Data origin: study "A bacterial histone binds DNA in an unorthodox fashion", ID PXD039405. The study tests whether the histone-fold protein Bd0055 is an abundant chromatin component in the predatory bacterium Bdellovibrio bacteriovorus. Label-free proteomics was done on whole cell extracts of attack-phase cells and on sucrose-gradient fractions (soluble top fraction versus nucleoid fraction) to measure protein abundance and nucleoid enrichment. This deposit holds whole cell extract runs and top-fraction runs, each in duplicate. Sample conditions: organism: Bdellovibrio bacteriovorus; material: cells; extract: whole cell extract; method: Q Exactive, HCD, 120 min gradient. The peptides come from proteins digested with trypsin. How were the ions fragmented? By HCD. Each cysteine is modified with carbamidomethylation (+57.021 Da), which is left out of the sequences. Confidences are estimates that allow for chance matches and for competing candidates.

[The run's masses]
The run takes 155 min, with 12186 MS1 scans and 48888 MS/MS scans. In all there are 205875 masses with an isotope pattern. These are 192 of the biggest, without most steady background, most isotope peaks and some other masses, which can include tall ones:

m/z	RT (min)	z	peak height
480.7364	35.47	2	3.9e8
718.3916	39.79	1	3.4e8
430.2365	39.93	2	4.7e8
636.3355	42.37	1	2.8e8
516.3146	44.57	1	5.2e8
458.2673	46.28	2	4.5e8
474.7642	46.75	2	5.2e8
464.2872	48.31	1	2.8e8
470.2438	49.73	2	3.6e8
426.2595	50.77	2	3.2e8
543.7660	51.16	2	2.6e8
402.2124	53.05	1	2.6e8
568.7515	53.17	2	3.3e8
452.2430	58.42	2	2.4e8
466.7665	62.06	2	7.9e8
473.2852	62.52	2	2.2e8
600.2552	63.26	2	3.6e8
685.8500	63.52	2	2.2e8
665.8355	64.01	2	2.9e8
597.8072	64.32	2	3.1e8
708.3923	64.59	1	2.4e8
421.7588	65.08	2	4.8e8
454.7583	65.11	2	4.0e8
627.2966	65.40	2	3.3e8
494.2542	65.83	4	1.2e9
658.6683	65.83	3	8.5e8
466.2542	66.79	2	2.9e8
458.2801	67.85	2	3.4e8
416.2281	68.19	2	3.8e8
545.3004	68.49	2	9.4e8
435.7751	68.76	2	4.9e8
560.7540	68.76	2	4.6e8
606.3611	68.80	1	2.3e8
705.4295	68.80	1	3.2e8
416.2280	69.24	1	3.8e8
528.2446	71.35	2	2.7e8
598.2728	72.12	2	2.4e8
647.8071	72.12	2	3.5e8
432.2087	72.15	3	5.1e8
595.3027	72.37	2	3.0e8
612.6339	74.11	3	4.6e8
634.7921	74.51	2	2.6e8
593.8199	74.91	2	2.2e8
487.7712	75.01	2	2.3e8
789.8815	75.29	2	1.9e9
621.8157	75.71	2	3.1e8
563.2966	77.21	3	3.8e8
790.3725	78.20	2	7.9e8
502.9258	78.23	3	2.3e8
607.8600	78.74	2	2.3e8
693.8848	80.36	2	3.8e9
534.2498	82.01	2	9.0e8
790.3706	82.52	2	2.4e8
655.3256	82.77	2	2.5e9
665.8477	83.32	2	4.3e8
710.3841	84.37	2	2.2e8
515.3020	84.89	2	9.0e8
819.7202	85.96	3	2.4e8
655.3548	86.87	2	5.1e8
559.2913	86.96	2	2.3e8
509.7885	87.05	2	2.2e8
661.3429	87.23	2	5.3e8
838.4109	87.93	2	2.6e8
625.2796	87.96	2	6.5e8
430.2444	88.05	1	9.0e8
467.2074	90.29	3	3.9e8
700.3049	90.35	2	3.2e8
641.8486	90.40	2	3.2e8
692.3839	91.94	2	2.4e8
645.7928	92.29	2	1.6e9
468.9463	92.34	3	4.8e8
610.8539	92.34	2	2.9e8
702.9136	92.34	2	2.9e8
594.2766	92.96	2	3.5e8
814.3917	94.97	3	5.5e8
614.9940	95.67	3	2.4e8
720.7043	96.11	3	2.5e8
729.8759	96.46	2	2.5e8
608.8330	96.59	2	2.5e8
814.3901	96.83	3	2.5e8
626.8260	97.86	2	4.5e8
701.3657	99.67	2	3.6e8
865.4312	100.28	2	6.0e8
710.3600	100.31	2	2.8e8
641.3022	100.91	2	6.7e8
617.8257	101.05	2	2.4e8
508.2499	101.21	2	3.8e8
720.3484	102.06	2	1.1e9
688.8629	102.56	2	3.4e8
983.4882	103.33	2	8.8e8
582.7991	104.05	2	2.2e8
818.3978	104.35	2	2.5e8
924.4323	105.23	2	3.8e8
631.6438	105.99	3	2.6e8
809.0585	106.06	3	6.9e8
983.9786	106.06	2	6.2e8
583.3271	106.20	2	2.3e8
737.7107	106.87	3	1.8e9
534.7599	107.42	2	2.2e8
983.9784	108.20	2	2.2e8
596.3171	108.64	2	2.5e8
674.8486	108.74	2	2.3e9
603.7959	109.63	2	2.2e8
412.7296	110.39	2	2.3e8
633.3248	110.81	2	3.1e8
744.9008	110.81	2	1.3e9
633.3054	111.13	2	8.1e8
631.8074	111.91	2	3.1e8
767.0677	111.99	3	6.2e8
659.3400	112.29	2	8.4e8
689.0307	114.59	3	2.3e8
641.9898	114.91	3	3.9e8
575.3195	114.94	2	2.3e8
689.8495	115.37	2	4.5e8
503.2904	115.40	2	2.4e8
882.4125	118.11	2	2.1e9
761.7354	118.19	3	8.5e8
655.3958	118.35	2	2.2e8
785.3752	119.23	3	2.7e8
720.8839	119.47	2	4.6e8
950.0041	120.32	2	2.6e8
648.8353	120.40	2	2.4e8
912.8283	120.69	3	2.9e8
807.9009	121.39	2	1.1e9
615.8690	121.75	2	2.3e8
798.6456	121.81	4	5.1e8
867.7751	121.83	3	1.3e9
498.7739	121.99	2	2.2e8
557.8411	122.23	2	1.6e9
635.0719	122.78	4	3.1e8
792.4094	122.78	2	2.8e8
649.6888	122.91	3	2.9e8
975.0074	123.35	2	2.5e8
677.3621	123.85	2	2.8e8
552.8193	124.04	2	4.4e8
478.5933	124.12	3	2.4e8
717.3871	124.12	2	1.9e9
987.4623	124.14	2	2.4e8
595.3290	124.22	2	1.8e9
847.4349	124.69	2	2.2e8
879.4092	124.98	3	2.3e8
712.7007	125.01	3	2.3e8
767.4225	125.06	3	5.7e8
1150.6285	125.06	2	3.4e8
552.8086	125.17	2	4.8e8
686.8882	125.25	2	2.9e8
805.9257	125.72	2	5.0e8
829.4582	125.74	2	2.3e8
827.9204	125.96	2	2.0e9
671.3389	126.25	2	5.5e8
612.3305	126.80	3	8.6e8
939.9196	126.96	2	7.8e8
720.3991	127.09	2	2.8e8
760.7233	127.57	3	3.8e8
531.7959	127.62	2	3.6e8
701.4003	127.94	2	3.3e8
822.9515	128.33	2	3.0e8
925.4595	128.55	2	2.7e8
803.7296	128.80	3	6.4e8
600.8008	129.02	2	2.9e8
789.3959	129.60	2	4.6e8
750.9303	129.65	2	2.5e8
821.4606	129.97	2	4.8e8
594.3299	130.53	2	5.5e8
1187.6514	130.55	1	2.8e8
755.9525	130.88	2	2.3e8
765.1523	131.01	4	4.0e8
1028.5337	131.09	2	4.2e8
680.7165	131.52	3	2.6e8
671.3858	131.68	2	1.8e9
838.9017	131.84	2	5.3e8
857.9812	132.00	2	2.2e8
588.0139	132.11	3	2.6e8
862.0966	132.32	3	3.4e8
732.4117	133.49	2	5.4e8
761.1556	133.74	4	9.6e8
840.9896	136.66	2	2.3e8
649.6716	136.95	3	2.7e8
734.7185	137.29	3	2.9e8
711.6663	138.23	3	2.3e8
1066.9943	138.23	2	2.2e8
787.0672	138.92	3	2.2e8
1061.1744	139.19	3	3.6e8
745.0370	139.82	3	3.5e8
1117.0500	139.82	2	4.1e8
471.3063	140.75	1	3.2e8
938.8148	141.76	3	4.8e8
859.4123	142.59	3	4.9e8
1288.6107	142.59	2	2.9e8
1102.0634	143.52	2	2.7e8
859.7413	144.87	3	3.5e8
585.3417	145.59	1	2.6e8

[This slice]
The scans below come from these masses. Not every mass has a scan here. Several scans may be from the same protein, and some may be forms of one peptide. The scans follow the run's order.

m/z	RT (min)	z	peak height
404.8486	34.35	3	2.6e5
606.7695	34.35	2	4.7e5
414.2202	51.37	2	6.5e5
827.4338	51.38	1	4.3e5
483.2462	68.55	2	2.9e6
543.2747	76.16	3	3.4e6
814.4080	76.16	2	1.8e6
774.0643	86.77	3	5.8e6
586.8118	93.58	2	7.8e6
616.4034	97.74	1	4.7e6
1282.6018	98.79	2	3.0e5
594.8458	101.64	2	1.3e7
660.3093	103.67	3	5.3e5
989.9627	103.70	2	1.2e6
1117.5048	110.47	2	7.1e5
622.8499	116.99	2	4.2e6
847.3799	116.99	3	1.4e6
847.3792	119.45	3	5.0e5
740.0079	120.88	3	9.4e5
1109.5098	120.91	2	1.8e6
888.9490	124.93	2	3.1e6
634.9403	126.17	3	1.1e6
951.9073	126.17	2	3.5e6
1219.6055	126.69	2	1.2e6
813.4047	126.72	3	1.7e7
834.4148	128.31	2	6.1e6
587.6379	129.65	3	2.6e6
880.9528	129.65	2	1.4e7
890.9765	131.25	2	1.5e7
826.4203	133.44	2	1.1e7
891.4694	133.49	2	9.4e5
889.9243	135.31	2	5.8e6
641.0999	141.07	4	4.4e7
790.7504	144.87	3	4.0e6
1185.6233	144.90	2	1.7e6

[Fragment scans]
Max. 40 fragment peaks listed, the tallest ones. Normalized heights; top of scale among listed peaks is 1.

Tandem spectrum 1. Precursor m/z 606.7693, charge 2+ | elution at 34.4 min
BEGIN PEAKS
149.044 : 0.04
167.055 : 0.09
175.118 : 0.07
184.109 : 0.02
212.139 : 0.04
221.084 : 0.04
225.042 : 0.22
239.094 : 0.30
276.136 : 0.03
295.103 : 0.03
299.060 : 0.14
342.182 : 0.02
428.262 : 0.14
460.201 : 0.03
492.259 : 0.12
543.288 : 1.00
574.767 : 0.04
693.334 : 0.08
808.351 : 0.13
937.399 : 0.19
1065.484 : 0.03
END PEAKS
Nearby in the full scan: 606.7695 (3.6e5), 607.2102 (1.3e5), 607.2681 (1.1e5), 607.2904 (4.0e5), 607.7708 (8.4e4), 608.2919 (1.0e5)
Candidates: {"M[+15.9949]KEDENFQR": "99%"}
Marked peaks: 175.118 is y1 | 693.334 is y5 | 808.351 is y6 | 937.399 is y7 | 1065.484 is y8 | 276.136 is b2 | 460.201 is y7-H2O^2 | 212.139 is b2-CH4SO | 574.767 is precursor-CH4SO^2

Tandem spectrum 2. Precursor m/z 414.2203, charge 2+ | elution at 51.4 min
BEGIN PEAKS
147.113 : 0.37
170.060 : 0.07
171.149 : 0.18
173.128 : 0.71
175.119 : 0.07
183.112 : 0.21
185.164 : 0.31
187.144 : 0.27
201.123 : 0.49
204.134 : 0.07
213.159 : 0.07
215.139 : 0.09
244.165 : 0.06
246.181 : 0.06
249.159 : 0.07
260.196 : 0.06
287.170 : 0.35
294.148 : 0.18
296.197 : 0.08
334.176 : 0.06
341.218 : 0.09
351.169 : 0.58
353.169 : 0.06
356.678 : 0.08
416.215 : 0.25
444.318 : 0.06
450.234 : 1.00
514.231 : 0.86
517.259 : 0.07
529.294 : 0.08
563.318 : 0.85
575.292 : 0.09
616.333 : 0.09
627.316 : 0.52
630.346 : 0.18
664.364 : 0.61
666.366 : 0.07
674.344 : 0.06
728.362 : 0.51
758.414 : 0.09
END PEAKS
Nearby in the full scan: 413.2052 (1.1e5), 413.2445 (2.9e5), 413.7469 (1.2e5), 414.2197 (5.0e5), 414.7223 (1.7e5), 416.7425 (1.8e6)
Candidates: {"VTIYGM[+15.9949]K": "99%"}
Marked peaks: 147.113 is y1 | 294.148 is y2 | 351.169 is y3 | 514.231 is y4 | 627.316 is y5 | 728.362 is y6 | 201.123 is b2 | 287.170 is y3-CH4SO | 450.234 is y4-CH4SO | 563.318 is y5-CH4SO | 664.364 is y6-CH4SO | 183.112 is b2-H2O | 296.197 is b3-H2O | 173.128 is a2 | 187.144 is int(TI-CO) | 215.139 is int(TI) | 334.176 is int(IYG)

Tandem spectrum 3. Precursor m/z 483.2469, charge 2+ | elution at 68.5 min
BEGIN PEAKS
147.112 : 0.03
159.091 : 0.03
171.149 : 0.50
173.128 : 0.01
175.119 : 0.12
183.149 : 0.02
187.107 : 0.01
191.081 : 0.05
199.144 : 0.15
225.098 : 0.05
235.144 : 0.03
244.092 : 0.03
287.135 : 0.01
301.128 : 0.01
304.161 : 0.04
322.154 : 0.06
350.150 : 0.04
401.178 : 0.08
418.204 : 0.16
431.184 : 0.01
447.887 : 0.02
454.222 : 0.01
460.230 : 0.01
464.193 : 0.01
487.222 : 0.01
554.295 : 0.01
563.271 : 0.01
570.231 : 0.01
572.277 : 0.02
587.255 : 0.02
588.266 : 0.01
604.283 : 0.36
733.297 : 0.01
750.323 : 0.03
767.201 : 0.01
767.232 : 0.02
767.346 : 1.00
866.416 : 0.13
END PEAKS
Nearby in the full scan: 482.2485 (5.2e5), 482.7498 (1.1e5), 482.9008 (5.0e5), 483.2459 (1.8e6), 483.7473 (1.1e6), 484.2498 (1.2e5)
Candidates: {"VVYWNER": "99%"}
Marked peaks: 175.119 is y1 | 304.161 is y2 | 418.204 is y3 | 604.283 is y4 | 767.346 is y5 | 866.416 is y6 | 199.144 is b2 | 287.135 is y2-NH3 | 401.178 is y3-NH3 | 587.255 is y4-NH3 | 750.323 is y5-NH3 | 171.149 is a2 | 244.092 is int(NE) | 301.128 is int(WN) | 322.154 is int(YW-CO) | 350.150 is int(YW) | 464.193 is int(YWN) | 159.091 is imm. W

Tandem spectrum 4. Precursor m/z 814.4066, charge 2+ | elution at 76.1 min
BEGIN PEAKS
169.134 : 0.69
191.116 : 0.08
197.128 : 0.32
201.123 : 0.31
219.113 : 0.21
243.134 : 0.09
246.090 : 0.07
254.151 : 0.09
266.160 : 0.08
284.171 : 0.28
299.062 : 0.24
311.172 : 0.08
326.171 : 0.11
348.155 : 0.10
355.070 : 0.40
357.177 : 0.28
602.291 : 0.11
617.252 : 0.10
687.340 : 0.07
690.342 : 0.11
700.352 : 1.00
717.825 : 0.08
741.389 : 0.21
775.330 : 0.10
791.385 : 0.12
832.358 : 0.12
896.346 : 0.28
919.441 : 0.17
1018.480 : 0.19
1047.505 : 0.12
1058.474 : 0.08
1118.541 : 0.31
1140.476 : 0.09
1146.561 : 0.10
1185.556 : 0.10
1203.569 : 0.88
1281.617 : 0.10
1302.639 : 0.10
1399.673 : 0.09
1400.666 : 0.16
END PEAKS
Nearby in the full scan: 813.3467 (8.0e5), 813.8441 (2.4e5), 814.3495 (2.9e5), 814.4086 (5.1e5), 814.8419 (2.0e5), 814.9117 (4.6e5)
Candidates: {"DIPVGGANYTNEIHK": "99%"}
Marked peaks: 284.171 is y2 | 741.389 is y6 | 1018.480 is y8 | 1146.561 is y10 | 1203.569 is y11 | 602.291 is y11^2 | 1302.639 is y12 | 1399.673 is y13 | 700.352 is y13^2 | 326.171 is b3 | 266.160 is y2-H2O | 1185.556 is y11-H2O | 201.123 is a2 | 169.134 is int(PV-CO) | 197.128 is int(PV) | 243.134 is int(EI) | 254.151 is int(PVG) | 311.172 is int(PVGG) | 357.177 is int(NEI)

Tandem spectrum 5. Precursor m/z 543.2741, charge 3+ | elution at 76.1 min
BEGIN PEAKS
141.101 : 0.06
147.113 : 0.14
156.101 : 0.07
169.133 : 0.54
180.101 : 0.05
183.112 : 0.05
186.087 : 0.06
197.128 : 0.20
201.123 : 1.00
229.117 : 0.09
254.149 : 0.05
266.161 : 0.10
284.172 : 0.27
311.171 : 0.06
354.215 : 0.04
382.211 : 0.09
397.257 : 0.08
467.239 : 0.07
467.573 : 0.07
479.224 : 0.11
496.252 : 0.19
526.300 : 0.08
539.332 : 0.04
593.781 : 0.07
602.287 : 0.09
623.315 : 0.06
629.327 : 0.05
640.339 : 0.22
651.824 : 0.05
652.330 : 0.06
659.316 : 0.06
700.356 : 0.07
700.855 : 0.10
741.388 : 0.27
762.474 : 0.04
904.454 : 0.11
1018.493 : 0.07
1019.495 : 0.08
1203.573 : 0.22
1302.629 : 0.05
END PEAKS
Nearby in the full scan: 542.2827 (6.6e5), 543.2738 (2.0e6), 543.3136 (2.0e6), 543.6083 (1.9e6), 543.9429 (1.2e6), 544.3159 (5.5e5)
Same neutral mass as scan 4, at another charge and at about the same time. Shared peaks include scan 4's y2, y6, y8, y11, y11^2, y12 and y13^2.
Candidates: {"DIPVGGANYTNEIHK": "99%"}
Marked peaks: 147.113 is y1 | 284.172 is y2 | 397.257 is y3 | 526.300 is y4 | 640.339 is y5 | 741.388 is y6 | 904.454 is y7 | 1018.493 is y8 | 1203.573 is y11 | 602.287 is y11^2 | 1302.629 is y12 | 651.824 is y12^2 | 700.356 is y13^2 | 467.239 is y13^3 | 229.117 is b2 | 266.161 is y2-H2O | 623.315 is y5-NH3 | 593.781 is y11-NH3^2 | 201.123 is a2 | 169.133 is int(PV-CO) | 186.087 is int(AN) | 197.128 is int(PV) | 254.149 is int(PVG) | 311.171 is int(PVGG) | 382.211 is int(PVGGA) | 496.252 is int(PVGGAN) | 467.573 is y13^3 isotope | 652.330 is y12^2 isotope | 700.855 is y13^2 isotope | 1019.495 is y8 isotope

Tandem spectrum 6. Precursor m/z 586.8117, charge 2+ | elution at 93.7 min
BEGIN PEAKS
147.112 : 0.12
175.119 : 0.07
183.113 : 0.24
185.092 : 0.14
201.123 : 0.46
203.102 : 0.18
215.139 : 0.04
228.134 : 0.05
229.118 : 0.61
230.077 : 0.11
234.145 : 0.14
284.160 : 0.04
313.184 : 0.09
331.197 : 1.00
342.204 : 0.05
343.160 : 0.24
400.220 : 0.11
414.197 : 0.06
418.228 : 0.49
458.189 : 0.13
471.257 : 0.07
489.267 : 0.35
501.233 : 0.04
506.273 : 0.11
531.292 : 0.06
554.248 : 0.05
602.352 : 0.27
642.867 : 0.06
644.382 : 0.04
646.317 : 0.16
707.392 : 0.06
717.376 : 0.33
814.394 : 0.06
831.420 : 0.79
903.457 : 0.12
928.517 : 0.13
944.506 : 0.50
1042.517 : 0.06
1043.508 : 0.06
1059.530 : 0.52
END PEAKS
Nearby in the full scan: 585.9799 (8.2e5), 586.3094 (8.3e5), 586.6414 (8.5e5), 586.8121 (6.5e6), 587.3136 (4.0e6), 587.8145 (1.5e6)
Candidates: {"IDLNDLASPSK": "50%", "IDINDLASPSK": "50%"}
Marked peaks (best match): 147.112 is y1 | 234.145 is y2 | 331.197 is y3 | 418.228 is y4 | 489.267 is y5 | 602.352 is y6 | 717.376 is y7 | 831.420 is y8 | 944.506 is y9 | 1059.530 is y10 | 229.118 is b2 | 342.204 is b3 | 313.184 is y3-H2O | 400.220 is y4-H2O | 471.257 is y5-H2O | 814.394 is y8-NH3 | 554.248 is b5-NH3 | 201.123 is a2 | 185.092 is int(SP) | 228.134 is int(LN) | 230.077 is int(ND) | 343.160 is int(DLN) | 414.197 is int(NDLA) | 458.189 is int(DLND)

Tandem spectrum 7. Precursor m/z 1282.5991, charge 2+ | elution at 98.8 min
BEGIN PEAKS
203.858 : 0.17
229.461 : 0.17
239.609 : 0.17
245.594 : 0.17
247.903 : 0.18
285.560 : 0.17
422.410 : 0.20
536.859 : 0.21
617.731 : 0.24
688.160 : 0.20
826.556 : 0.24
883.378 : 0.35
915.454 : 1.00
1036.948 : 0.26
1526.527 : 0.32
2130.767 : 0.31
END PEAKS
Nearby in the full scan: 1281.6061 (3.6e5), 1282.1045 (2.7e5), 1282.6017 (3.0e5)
Candidates: no reliable match

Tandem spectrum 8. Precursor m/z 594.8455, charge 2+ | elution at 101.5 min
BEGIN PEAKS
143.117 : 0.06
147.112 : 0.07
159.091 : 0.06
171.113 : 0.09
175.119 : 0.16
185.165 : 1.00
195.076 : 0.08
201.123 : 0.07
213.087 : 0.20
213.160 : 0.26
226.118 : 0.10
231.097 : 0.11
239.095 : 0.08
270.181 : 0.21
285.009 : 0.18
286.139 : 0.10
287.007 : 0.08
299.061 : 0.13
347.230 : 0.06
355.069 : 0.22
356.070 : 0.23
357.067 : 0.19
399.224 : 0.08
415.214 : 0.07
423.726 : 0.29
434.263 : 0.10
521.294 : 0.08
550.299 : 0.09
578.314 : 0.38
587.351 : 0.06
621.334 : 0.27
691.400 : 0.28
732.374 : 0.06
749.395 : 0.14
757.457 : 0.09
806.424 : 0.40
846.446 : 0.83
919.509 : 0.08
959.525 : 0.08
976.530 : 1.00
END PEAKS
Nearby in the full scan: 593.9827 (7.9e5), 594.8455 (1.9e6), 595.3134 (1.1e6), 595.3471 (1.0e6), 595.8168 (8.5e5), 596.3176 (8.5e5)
Candidates: {"VIGLDIGSSSIK": "99%"}
Marked peaks: 147.112 is y1 | 347.230 is y3 | 434.263 is y4 | 521.294 is y5 | 578.314 is y6 | 691.400 is y7 | 806.424 is y8 | 919.509 is y9 | 976.530 is y10 | 213.160 is b2 | 270.181 is b3 | 185.165 is a2 | 143.117 is int(IG-CO) | 171.113 is int(IG) | 201.123 is int(SI) | 286.139 is int(GLD) | 399.224 is int(IGLD)

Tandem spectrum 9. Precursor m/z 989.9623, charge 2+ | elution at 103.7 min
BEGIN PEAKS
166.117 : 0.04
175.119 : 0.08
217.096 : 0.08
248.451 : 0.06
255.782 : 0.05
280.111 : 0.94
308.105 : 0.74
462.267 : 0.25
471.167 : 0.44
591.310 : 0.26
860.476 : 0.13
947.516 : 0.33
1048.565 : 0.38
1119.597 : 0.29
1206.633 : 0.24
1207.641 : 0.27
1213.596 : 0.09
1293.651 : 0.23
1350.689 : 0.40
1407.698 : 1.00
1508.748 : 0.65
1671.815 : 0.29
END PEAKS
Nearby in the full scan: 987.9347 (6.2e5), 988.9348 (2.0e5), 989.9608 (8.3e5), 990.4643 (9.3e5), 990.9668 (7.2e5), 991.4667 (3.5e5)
Candidates: {"CFYTGGSSATSGLVETVSR": "99%"}
Marked peaks: 175.119 is y1 | 462.267 is y4 | 591.310 is y5 | 860.476 is y8 | 947.516 is y9 | 1048.565 is y10 | 1119.597 is y11 | 1206.633 is y12 | 1293.651 is y13 | 1350.689 is y14 | 1407.698 is y15 | 1508.748 is y16 | 1671.815 is y17 | 308.105 is b2 | 471.167 is b3 | 280.111 is a2 | 1207.641 is y12 isotope

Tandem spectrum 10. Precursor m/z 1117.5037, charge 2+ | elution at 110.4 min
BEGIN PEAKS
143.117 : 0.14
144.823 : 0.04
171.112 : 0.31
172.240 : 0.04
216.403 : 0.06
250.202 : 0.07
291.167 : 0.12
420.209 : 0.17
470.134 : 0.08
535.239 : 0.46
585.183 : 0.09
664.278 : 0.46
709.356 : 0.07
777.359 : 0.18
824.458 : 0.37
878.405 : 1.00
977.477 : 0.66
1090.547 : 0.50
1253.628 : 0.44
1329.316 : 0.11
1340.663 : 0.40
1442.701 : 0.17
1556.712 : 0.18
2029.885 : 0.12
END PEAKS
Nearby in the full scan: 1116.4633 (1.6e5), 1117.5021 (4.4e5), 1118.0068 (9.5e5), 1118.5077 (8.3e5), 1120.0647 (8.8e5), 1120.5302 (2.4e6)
Candidates: {"AVADSSM[+15.9949]DTSYIVTIEDEGSK": "99%"}
Marked peaks: 291.167 is y3 | 420.209 is y4 | 535.239 is y5 | 664.278 is y6 | 777.359 is y7 | 878.405 is y8 | 977.477 is y9 | 1090.547 is y10 | 1253.628 is y11 | 1340.663 is y12 | 1556.712 is y14 | 171.112 is b2 | 143.117 is a2

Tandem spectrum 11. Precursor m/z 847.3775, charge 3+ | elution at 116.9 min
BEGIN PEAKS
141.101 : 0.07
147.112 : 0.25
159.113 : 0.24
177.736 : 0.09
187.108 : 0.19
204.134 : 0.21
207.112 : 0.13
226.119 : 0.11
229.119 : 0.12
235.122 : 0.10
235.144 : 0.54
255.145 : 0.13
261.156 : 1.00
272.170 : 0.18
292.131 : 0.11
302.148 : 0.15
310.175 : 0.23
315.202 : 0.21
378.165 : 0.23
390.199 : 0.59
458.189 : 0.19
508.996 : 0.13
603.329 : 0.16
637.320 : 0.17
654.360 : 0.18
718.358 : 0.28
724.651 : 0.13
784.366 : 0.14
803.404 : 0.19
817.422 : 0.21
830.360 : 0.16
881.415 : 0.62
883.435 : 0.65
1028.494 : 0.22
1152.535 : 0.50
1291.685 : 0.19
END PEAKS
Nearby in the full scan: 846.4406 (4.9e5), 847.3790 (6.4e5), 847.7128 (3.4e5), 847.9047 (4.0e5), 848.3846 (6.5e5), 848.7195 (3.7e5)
Candidates: {"SVAELHM[+15.9949]VPGMNDDFYDLM[+15.9949]APR": "90%"}
Marked peaks: 272.170 is y2 | 603.329 is y5 | 718.358 is y6 | 881.415 is y7 | 1028.494 is y8 | 187.108 is b2 | 637.320 is b6 | 784.366 is b7 | 883.435 is b8 | 830.360 is b15^2 | 255.145 is y2-NH3 | 654.360 is y6-CH4SO | 817.422 is y7-CH4SO | 159.113 is a2

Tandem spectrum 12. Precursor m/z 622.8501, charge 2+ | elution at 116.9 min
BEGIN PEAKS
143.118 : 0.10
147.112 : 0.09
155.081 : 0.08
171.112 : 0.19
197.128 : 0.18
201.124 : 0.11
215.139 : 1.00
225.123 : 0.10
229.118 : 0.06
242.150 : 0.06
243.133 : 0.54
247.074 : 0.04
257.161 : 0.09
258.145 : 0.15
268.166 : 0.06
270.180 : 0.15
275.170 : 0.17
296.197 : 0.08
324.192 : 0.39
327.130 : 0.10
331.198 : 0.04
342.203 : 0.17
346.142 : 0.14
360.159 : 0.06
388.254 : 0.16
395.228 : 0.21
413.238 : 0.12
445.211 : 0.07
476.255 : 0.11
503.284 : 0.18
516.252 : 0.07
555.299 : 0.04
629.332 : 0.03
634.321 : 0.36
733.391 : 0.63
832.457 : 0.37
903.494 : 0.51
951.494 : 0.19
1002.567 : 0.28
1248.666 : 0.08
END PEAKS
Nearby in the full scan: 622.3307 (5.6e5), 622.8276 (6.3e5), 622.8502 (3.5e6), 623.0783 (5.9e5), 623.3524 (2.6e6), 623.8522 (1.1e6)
Candidates: {"EIVAVVMDLQK": "99%"}
Marked peaks: 147.112 is y1 | 275.170 is y2 | 388.254 is y3 | 503.284 is y4 | 634.321 is y5 | 733.391 is y6 | 832.457 is y7 | 903.494 is y8 | 1002.567 is y9 | 243.133 is b2 | 342.203 is b3 | 413.238 is b4 | 257.161 is y2-H2O | 258.145 is y2-NH3 | 225.123 is b2-H2O | 324.192 is b3-H2O | 395.228 is b4-H2O | 215.139 is a2 | 143.118 is int(VA-CO) | 171.112 is int(VA) | 201.124 is int(DL-CO) | 229.118 is int(DL) | 242.150 is int(LQ) | 247.074 is int(MD) | 270.180 is int(VAV) | 346.142 is int(VMD) | 360.159 is int(MDL) | 445.211 is int(VVMD)

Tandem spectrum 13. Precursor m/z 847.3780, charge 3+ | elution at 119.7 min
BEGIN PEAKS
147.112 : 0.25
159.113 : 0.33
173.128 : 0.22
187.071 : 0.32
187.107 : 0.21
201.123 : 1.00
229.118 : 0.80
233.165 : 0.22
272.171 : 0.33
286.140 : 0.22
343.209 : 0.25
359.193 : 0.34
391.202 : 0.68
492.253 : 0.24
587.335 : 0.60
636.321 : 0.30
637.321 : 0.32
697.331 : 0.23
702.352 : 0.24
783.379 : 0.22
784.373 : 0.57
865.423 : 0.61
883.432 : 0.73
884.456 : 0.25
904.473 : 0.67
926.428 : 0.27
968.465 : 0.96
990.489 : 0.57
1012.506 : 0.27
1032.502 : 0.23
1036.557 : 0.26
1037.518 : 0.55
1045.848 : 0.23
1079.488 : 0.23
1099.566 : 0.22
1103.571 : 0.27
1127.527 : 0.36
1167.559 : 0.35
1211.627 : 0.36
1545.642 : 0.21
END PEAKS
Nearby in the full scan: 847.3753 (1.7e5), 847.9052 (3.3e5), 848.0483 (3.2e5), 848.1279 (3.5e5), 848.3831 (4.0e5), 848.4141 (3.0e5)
Same precursor as scan 11, but 3 min later. A modification may sit on another residue here, which would move the fragments between the two sites. Recurring here: scan 11's b2, b6, b7, b8 and y2.
Candidates: {"SVAELHM[+15.9949]VPGM[+15.9949]NDDFYDLMAPR": "99%"}
Marked peaks: 272.171 is y2 | 343.209 is y3 | 587.335 is y5 | 702.352 is y6 | 865.423 is y7 | 1012.506 is y8 | 1127.527 is y9 | 187.107 is b2 | 637.321 is b6 | 784.373 is b7 | 883.432 is b8 | 1037.518 is b10 | 229.118 is y4-NH3^2 | 159.113 is a2

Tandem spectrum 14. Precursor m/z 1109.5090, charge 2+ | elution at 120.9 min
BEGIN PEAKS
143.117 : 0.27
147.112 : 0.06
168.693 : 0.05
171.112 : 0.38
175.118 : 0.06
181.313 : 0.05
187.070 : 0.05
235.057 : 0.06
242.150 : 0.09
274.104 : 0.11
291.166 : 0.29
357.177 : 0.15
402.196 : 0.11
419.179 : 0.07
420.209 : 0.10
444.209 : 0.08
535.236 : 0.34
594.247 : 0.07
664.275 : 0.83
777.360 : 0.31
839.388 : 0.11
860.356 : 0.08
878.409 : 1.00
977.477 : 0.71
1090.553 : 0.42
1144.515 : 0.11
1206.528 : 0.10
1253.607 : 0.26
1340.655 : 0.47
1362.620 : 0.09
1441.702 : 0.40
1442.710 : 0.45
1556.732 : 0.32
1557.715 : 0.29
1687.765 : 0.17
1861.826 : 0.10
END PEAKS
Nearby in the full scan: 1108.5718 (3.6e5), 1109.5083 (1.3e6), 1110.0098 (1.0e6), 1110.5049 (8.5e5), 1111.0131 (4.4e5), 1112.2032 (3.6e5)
Compared with scan 10, this peptide measures about 15.99 Da lighter. Recurring here: that scan's y5, y6, y7, y8, y9, y10, y12 and y14.
Candidates: {"AVADSSMDTSYIVTIEDEGSK": "99%"}
Marked peaks: 147.112 is y1 | 291.166 is y3 | 420.209 is y4 | 535.236 is y5 | 664.275 is y6 | 777.360 is y7 | 878.409 is y8 | 977.477 is y9 | 1090.553 is y10 | 1340.655 is y12 | 1441.702 is y13 | 1556.732 is y14 | 1687.765 is y15 | 1861.826 is y17 | 171.112 is b2 | 242.150 is b3 | 357.177 is b4 | 444.209 is b5 | 402.196 is y4-H2O | 143.117 is a2 | 187.070 is int(AD) | 274.104 is int(ADS) | 1442.710 is y13 isotope

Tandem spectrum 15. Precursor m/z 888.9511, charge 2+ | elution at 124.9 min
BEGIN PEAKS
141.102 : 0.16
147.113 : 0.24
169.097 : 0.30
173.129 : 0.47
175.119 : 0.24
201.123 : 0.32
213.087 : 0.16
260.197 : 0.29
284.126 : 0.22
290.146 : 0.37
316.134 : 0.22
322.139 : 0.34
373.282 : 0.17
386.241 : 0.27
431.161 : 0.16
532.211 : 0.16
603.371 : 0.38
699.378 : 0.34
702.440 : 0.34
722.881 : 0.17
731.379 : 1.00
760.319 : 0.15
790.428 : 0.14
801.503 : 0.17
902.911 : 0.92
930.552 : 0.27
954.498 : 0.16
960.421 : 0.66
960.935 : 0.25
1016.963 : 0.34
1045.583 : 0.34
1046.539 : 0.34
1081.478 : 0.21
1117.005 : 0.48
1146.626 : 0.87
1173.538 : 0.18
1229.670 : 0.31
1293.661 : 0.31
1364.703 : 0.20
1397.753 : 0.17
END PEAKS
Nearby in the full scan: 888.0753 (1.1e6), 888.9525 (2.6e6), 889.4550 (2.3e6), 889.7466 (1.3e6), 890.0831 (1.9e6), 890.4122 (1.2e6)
Candidates: {"SLDPAM[+15.9949]TDEVVTEIIK": "99%"}
Marked peaks: 147.113 is y1 | 260.197 is y2 | 373.282 is y3 | 603.371 is y5 | 702.440 is y6 | 801.503 is y7 | 930.552 is y8 | 1045.583 is y9 | 1146.626 is y10 | 1293.661 is y11 | 1364.703 is y12 | 731.379 is y13^2 | 201.123 is b2 | 1229.670 is y11-CH4SO | 1397.753 is y13-CH4SO | 699.378 is y13-CH4SO^2 | 173.129 is a2 | 141.102 is int(PA-CO) | 169.097 is int(PA) | 213.087 is int(DP) | 284.126 is int(DPA) | 316.134 is int(PAM[+15.9949]) | 431.161 is int(DPAM[+15.9949]) | 532.211 is int(PAM[+15.9949]TD)

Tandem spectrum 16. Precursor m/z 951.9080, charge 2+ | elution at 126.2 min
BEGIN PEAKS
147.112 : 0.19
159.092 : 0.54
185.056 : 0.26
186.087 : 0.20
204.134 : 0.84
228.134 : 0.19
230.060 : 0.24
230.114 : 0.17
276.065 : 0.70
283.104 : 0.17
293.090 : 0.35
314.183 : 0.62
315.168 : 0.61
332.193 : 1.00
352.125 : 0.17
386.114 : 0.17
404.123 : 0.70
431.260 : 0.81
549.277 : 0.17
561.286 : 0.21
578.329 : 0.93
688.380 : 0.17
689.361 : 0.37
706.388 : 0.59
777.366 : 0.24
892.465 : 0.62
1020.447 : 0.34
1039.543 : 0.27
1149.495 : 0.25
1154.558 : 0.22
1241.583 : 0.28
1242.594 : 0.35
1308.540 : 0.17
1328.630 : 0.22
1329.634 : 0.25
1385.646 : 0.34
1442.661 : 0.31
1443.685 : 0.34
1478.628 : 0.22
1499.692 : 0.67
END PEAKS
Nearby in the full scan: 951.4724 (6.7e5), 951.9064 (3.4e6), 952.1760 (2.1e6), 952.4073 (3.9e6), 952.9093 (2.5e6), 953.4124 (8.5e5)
Candidates: {"CDQGGGSSDFWQFVQGK": "99%"}
Marked peaks: 147.112 is y1 | 204.134 is y2 | 332.193 is y3 | 431.260 is y4 | 578.329 is y5 | 706.388 is y6 | 892.465 is y7 | 1039.543 is y8 | 1154.558 is y9 | 1241.583 is y10 | 1328.630 is y11 | 1385.646 is y12 | 1442.661 is y13 | 1499.692 is y14 | 276.065 is b2 | 404.123 is b3 | 314.183 is y3-H2O | 315.168 is y3-NH3 | 689.361 is y6-NH3 | 386.114 is b3-H2O | 186.087 is int(QG) | 228.134 is int(VQ) | 159.092 is imm. W | 1242.594 is y10 isotope | 1329.634 is y11 isotope

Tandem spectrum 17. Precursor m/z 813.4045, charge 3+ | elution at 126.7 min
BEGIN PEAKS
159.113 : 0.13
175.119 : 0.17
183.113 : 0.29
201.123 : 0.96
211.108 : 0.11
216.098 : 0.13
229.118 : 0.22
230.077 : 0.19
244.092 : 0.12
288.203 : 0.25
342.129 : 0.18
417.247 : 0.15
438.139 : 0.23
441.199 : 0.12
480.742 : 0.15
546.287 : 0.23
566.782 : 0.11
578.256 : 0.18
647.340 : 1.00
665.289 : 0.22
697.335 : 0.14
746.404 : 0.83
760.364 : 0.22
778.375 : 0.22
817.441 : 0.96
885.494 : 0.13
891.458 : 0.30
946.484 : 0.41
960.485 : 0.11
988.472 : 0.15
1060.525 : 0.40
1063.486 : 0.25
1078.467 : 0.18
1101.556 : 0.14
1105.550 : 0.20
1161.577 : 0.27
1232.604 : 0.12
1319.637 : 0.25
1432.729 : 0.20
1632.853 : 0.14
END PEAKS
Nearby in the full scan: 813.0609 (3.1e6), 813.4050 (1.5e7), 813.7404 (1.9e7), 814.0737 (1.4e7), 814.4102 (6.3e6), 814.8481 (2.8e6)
Candidates: {"EVPDEVHSIISATNEAVTEEIR": "99%"}
Marked peaks: 175.119 is y1 | 288.203 is y2 | 417.247 is y3 | 546.287 is y4 | 647.340 is y5 | 746.404 is y6 | 817.441 is y7 | 946.484 is y8 | 1060.525 is y9 | 1161.577 is y10 | 1232.604 is y11 | 1319.637 is y12 | 1432.729 is y13 | 1632.853 is y15 | 1105.550 is y20^2 | 229.118 is b2 | 441.199 is b4 | 211.108 is b2-H2O | 988.472 is b9-H2O | 1101.556 is b10-H2O | 201.123 is a2 | 216.098 is int(TN) | 244.092 is int(NE) | 342.129 is int(PDE) | 578.256 is int(PDEVH) | 665.289 is int(PDEVHS)

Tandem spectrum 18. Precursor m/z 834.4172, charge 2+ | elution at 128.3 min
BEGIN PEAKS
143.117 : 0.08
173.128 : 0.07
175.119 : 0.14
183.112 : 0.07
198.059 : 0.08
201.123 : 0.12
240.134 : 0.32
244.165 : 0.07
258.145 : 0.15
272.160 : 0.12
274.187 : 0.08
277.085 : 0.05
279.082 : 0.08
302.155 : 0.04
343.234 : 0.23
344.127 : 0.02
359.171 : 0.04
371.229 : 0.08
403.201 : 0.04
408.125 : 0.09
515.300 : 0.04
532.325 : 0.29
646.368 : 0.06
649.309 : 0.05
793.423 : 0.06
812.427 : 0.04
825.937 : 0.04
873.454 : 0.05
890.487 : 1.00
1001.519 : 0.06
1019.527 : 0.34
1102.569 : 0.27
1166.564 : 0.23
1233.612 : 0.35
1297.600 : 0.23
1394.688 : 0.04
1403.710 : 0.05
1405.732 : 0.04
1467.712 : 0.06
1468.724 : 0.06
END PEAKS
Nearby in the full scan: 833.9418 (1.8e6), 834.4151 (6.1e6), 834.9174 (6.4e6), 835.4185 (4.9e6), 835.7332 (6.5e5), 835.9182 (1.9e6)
Candidates: {"VTGIMM[+15.9949]EPFNPFLR": "99%"}
Marked peaks: 175.119 is y1 | 532.325 is y4 | 646.368 is y5 | 793.423 is y6 | 890.487 is y7 | 1019.527 is y8 | 1166.564 is y9 | 1297.600 is y10 | 1467.712 is y12 | 201.123 is b2 | 258.145 is b3 | 371.229 is b4 | 649.309 is b6 | 515.300 is y4-NH3 | 873.454 is y7-NH3 | 1001.519 is y8-H2O | 1102.569 is y9-CH4SO | 1233.612 is y10-CH4SO | 1403.710 is y12-CH4SO | 183.112 is b2-H2O | 240.134 is b3-H2O | 173.128 is a2 | 343.234 is a4 | 272.160 is int(TGI) | 277.085 is int(M[+15.9949]E) | 279.082 is int(MM[+15.9949]) | 302.155 is int(GIM) | 359.171 is int(PFN) | 403.201 is int(TGIM) | 408.125 is int(MM[+15.9949]E) | 1468.724 is y12 isotope

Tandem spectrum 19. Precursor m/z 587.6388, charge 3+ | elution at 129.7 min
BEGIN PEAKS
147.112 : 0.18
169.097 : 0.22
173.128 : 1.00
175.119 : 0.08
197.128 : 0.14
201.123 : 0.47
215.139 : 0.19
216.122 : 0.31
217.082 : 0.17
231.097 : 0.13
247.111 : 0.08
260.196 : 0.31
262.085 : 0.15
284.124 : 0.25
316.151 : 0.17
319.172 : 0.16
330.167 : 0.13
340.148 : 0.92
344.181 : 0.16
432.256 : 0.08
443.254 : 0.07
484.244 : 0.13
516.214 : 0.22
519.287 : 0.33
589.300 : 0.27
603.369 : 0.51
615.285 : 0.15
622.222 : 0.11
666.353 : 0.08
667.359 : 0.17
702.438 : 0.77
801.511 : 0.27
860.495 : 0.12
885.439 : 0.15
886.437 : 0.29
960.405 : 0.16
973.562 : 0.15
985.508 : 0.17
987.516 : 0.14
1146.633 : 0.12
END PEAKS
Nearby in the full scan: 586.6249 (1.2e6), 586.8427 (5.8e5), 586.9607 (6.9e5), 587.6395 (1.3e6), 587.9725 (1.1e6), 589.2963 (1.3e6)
Relative to scan 15, this peptide measures about 15.99 Da lighter. The peaks in common include scan 15's b2, y1, y2, y5, y6, y7 and y10.
Candidates: {"SLDPAMTDEVVTEIIK": "99%"}
Marked peaks: 147.112 is y1 | 260.196 is y2 | 603.369 is y5 | 702.438 is y6 | 801.511 is y7 | 1146.633 is y10 | 201.123 is b2 | 316.151 is b3 | 484.244 is b5 | 615.285 is b6 | 960.405 is b9 | 666.353 is y12-NH3^2 | 173.128 is a2 | 169.097 is int(PA) | 217.082 is int(TD) | 231.097 is int(TE) | 284.124 is int(DPA) | 330.167 is int(VTE) | 344.181 is int(TEI) | 516.214 is int(PAMTD)

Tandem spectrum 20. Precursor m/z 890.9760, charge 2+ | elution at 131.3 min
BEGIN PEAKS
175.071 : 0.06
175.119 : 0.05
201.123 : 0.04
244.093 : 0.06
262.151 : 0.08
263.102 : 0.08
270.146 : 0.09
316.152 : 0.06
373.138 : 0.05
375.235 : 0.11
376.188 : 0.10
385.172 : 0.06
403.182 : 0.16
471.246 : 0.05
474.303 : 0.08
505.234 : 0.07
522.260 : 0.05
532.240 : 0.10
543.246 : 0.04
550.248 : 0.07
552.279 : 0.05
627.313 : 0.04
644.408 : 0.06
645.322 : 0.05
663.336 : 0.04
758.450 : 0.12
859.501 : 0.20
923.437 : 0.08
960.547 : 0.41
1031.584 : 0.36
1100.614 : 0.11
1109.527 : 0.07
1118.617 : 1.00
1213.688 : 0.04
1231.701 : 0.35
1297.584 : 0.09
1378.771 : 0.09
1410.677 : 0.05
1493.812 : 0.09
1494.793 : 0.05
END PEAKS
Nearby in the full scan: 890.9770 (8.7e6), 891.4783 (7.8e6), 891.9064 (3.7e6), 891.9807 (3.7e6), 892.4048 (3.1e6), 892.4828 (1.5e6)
Candidates: {"SSLDFLSATTNGLVLSR": "99%"}
Marked peaks: 175.119 is y1 | 262.151 is y2 | 375.235 is y3 | 474.303 is y4 | 644.408 is y6 | 758.450 is y7 | 859.501 is y8 | 960.547 is y9 | 1031.584 is y10 | 1118.617 is y11 | 1231.701 is y12 | 1378.771 is y13 | 175.071 is b2 | 403.182 is b4 | 550.248 is b5 | 663.336 is b6 | 1100.614 is y11-H2O | 1213.688 is y12-H2O | 270.146 is b3-H2O | 385.172 is b4-H2O | 532.240 is b5-H2O | 645.322 is b6-H2O | 201.123 is int(SL) | 263.102 is int(DF) | 316.152 is int(SLD) | 376.188 is int(LDF)

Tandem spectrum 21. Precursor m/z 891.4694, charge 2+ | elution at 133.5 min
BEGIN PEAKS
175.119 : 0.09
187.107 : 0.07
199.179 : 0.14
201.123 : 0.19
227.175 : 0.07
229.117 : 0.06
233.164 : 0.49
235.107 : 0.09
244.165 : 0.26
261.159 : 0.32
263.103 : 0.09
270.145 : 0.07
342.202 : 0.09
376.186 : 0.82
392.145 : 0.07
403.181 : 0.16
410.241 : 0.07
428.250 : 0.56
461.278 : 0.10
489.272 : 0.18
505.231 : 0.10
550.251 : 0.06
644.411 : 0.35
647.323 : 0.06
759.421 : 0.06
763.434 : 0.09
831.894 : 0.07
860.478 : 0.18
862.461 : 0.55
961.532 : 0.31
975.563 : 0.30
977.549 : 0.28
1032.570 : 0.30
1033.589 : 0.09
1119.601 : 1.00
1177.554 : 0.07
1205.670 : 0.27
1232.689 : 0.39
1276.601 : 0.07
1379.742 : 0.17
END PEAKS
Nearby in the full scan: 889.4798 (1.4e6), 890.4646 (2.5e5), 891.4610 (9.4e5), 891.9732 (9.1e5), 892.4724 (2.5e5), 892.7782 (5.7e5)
Relative to scan 20, the neutral mass is about 0.99 Da heavier. Recurring here: that scan's b4, b5, y1 and y6. Moved by the same mass: that scan's y8 to 860.478, y9 to 961.532, y10 to 1032.570, y11 to 1119.601, y12 to 1232.689.
Candidates: {"SSLDFLSATTN[+0.9840]GLVLSR": "95%"}
Marked peaks: 175.119 is y1 | 644.411 is y6 | 860.478 is y8 | 961.532 is y9 | 1032.570 is y10 | 1119.601 is y11 | 1232.689 is y12 | 1379.742 is y13 | 403.181 is b4 | 550.251 is b5 | 270.145 is b3-H2O | 1177.554 is b12-H2O | 376.186 is int(LDF) | 489.272 is int(LDFL)

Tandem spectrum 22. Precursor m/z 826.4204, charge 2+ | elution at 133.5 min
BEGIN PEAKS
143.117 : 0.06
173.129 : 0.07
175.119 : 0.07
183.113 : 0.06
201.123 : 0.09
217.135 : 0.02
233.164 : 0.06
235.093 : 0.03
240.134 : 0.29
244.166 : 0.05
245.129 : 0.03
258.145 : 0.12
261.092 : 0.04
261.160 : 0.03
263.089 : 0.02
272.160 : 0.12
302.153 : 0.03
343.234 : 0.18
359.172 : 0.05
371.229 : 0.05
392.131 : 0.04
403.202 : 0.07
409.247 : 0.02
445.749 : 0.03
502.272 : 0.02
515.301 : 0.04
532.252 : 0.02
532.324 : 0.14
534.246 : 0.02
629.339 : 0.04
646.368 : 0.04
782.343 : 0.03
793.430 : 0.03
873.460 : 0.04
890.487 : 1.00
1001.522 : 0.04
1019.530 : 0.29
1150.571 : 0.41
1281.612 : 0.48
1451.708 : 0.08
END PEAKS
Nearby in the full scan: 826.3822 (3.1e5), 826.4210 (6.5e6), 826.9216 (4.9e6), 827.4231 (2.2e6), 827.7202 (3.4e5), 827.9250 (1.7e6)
Compared with scan 18, the neutral mass is about 15.99 Da lighter. Shared peaks include that scan's b3, b4, y1, y4, y5, y6, y7 and y8. Shifted by that mass: that scan's y9 to 1150.571, y10 to 1281.612, y12 to 1451.708.
Candidates: {"VTGIMMEPFNPFLR": "99%"}
Marked peaks: 175.119 is y1 | 532.324 is y4 | 646.368 is y5 | 793.430 is y6 | 890.487 is y7 | 445.749 is y7^2 | 1019.530 is y8 | 1150.571 is y9 | 1281.612 is y10 | 1451.708 is y12 | 201.123 is b2 | 258.145 is b3 | 371.229 is b4 | 502.272 is b5 | 515.301 is y4-NH3 | 629.339 is y5-NH3 | 873.460 is y7-NH3 | 1001.522 is y8-H2O | 183.113 is b2-H2O | 240.134 is b3-H2O | 173.129 is a2 | 343.234 is a4 | 217.135 is int(PF-CO) | 233.164 is int(FL-CO) | 235.093 is int(MM-CO) | 245.129 is int(PF) | 261.092 is int(ME) | 261.160 is int(FL) | 263.089 is int(MM) | 272.160 is int(TGI) | 302.153 is int(GIM) | 359.172 is int(PFN) | 392.131 is int(MME) | 403.202 is int(TGIM)

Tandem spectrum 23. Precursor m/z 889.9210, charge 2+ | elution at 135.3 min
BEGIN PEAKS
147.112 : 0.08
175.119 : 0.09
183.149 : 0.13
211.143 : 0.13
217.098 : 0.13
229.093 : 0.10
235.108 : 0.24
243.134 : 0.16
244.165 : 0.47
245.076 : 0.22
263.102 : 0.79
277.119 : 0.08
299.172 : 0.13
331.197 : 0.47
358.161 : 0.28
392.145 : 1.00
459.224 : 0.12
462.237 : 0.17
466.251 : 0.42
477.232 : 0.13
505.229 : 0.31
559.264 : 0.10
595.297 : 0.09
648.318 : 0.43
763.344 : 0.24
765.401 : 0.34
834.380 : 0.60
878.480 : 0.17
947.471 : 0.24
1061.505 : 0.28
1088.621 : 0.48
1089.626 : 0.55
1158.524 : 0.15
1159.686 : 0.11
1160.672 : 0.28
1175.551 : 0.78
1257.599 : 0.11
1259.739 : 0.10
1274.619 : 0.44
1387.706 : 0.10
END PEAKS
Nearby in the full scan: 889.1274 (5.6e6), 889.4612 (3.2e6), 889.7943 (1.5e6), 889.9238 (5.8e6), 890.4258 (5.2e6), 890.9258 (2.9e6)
Candidates: {"FDELVNNIADWMSPK": "99%"}
Marked peaks: 147.112 is y1 | 244.165 is y2 | 331.197 is y3 | 462.237 is y4 | 648.318 is y5 | 763.344 is y6 | 834.380 is y7 | 947.471 is y8 | 1061.505 is y9 | 1175.551 is y10 | 1274.619 is y11 | 1387.706 is y12 | 263.102 is b2 | 392.145 is b3 | 505.229 is b4 | 1158.524 is y10-NH3 | 1257.599 is y11-NH3 | 235.108 is a2 | 477.232 is a4 | 229.093 is int(NN) | 243.134 is int(EL) | 245.076 is int(DE) | 358.161 is int(DEL)
Probably co-isolated: QGLFEVQDAASQMVAPLLGIEPGHR (3+, m/z 888.46): 175.119 is y1 | 299.172 is b3 | 466.251 is y4 | 595.297 is y5 | 765.401 is y7 | 878.480 is y8 | 1088.621 is y10

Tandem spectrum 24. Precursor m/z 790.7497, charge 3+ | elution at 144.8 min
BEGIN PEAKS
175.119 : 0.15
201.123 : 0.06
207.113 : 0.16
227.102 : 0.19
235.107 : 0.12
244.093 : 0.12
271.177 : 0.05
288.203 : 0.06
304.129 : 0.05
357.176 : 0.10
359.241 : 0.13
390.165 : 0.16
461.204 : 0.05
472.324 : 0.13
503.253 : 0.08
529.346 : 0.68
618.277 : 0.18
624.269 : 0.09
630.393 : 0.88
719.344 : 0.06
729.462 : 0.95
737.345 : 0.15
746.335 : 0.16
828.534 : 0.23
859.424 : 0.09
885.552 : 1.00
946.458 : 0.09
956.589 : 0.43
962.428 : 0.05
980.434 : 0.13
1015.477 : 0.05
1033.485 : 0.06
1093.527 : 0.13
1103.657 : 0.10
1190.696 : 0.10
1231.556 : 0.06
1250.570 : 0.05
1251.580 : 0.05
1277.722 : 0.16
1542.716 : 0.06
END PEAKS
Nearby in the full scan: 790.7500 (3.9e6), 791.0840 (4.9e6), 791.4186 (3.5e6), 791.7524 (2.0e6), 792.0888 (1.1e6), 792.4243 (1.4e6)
Candidates: {"FSPEYLDQISSFAGVVTGLALR": "99%"}
Marked peaks: 175.119 is y1 | 288.203 is y2 | 359.241 is y3 | 472.324 is y4 | 529.346 is y5 | 630.393 is y6 | 729.462 is y7 | 828.534 is y8 | 885.552 is y9 | 956.589 is y10 | 1103.657 is y11 | 1190.696 is y12 | 1277.722 is y13 | 235.107 is b2 | 461.204 is b4 | 624.269 is b5 | 737.345 is b6 | 980.434 is b8 | 1093.527 is b9 | 1542.716 is b14 | 271.177 is y2-NH3 | 719.344 is b6-H2O | 962.428 is b8-H2O | 207.113 is a2 | 201.123 is int(IS) | 227.102 is int(PE) | 244.093 is int(DQ) | 357.176 is int(LDQ) | 390.165 is int(PEY) | 503.253 is int(PEYL) | 618.277 is int(PEYLD) | 746.335 is int(PEYLDQ)

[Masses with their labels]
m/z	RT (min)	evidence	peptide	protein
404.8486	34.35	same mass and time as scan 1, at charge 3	M[+15.9949]KEDENFQR	General secretory pathway protein K (Q6MMN9)
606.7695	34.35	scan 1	M[+15.9949]KEDENFQR	General secretory pathway protein K (Q6MMN9)
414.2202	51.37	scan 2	VTIYGM[+15.9949]K	General secretory pathway protein K (Q6MMN9)
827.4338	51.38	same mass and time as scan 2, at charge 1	VTIYGM[+15.9949]K	General secretory pathway protein K (Q6MMN9)
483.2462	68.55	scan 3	VVYWNER	General secretory pathway protein K (Q6MMN9)
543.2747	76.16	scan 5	DIPVGGANYTNEIHK	pilM
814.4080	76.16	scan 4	DIPVGGANYTNEIHK	pilM
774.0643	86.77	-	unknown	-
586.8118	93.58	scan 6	IDLNDLASPSK (I or L uncertain)	General secretory pathway protein K (Q6MMN9)
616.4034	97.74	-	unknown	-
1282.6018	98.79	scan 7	unknown	-
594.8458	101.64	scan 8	VIGLDIGSSSIK	pilM
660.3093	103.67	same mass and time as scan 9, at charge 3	CFYTGGSSATSGLVETVSR	pilM
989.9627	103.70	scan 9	CFYTGGSSATSGLVETVSR	pilM
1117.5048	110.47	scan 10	AVADSSM[+15.9949]DTSYIVTIEDEGSK	General secretory pathway protein K (Q6MMN9)
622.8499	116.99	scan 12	EIVAVVMDLQK	General secretory pathway protein K (Q6MMN9)
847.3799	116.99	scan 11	SVAELHM[+15.9949]VPGMNDDFYDLM[+15.9949]APR	General secretory pathway protein K (Q6MMN9)
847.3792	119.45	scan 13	SVAELHM[+15.9949]VPGM[+15.9949]NDDFYDLMAPR	General secretory pathway protein K (Q6MMN9)
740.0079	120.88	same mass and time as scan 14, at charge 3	AVADSSMDTSYIVTIEDEGSK	General secretory pathway protein K (Q6MMN9)
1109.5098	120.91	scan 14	AVADSSMDTSYIVTIEDEGSK	General secretory pathway protein K (Q6MMN9)
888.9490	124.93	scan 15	SLDPAM[+15.9949]TDEVVTEIIK	General secretory pathway protein K (Q6MMN9)
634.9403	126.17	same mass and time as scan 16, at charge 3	CDQGGGSSDFWQFVQGK	General secretory pathway protein K (Q6MMN9)
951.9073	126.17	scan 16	CDQGGGSSDFWQFVQGK	General secretory pathway protein K (Q6MMN9)
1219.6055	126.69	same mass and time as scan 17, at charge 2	EVPDEVHSIISATNEAVTEEIR	pilM
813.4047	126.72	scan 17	EVPDEVHSIISATNEAVTEEIR	pilM
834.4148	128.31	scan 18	VTGIMM[+15.9949]EPFNPFLR	pilM
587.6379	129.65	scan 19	SLDPAMTDEVVTEIIK	General secretory pathway protein K (Q6MMN9)
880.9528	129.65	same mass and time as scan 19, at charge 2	SLDPAMTDEVVTEIIK	General secretory pathway protein K (Q6MMN9)
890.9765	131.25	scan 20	SSLDFLSATTNGLVLSR	pilM
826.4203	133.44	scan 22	VTGIMMEPFNPFLR	pilM
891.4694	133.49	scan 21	SSLDFLSATTN[+0.9840]GLVLSR	pilM
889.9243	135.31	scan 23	FDELVNNIADWMSPK	General secretory pathway protein K (Q6MMN9)
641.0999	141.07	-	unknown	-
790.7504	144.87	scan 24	FSPEYLDQISSFAGVVTGLALR	pilM
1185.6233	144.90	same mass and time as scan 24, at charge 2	FSPEYLDQISSFAGVVTGLALR	pilM

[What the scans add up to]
- Scans 1, 2, 3, 6, 10, 11, 12, 13, 14, 15, 16, 19 and 23: 10 peptides of General secretory pathway protein K (Bd1587, Q6MMN9). These scans cover residues 101-132, 150-158, 165-179, 212-240, 254-269, 282-298, 333-343 and 405-411 of its 411 residues.
- Scans 4, 5, 8, 9, 17, 18, 20, 21, 22 and 24: 7 peptides of Fimbrial assembly membrane protein (pilM, Q6MPJ0). These scans cover residues 8-19, 210-224, 245-316 and 324-345 of its 351 residues.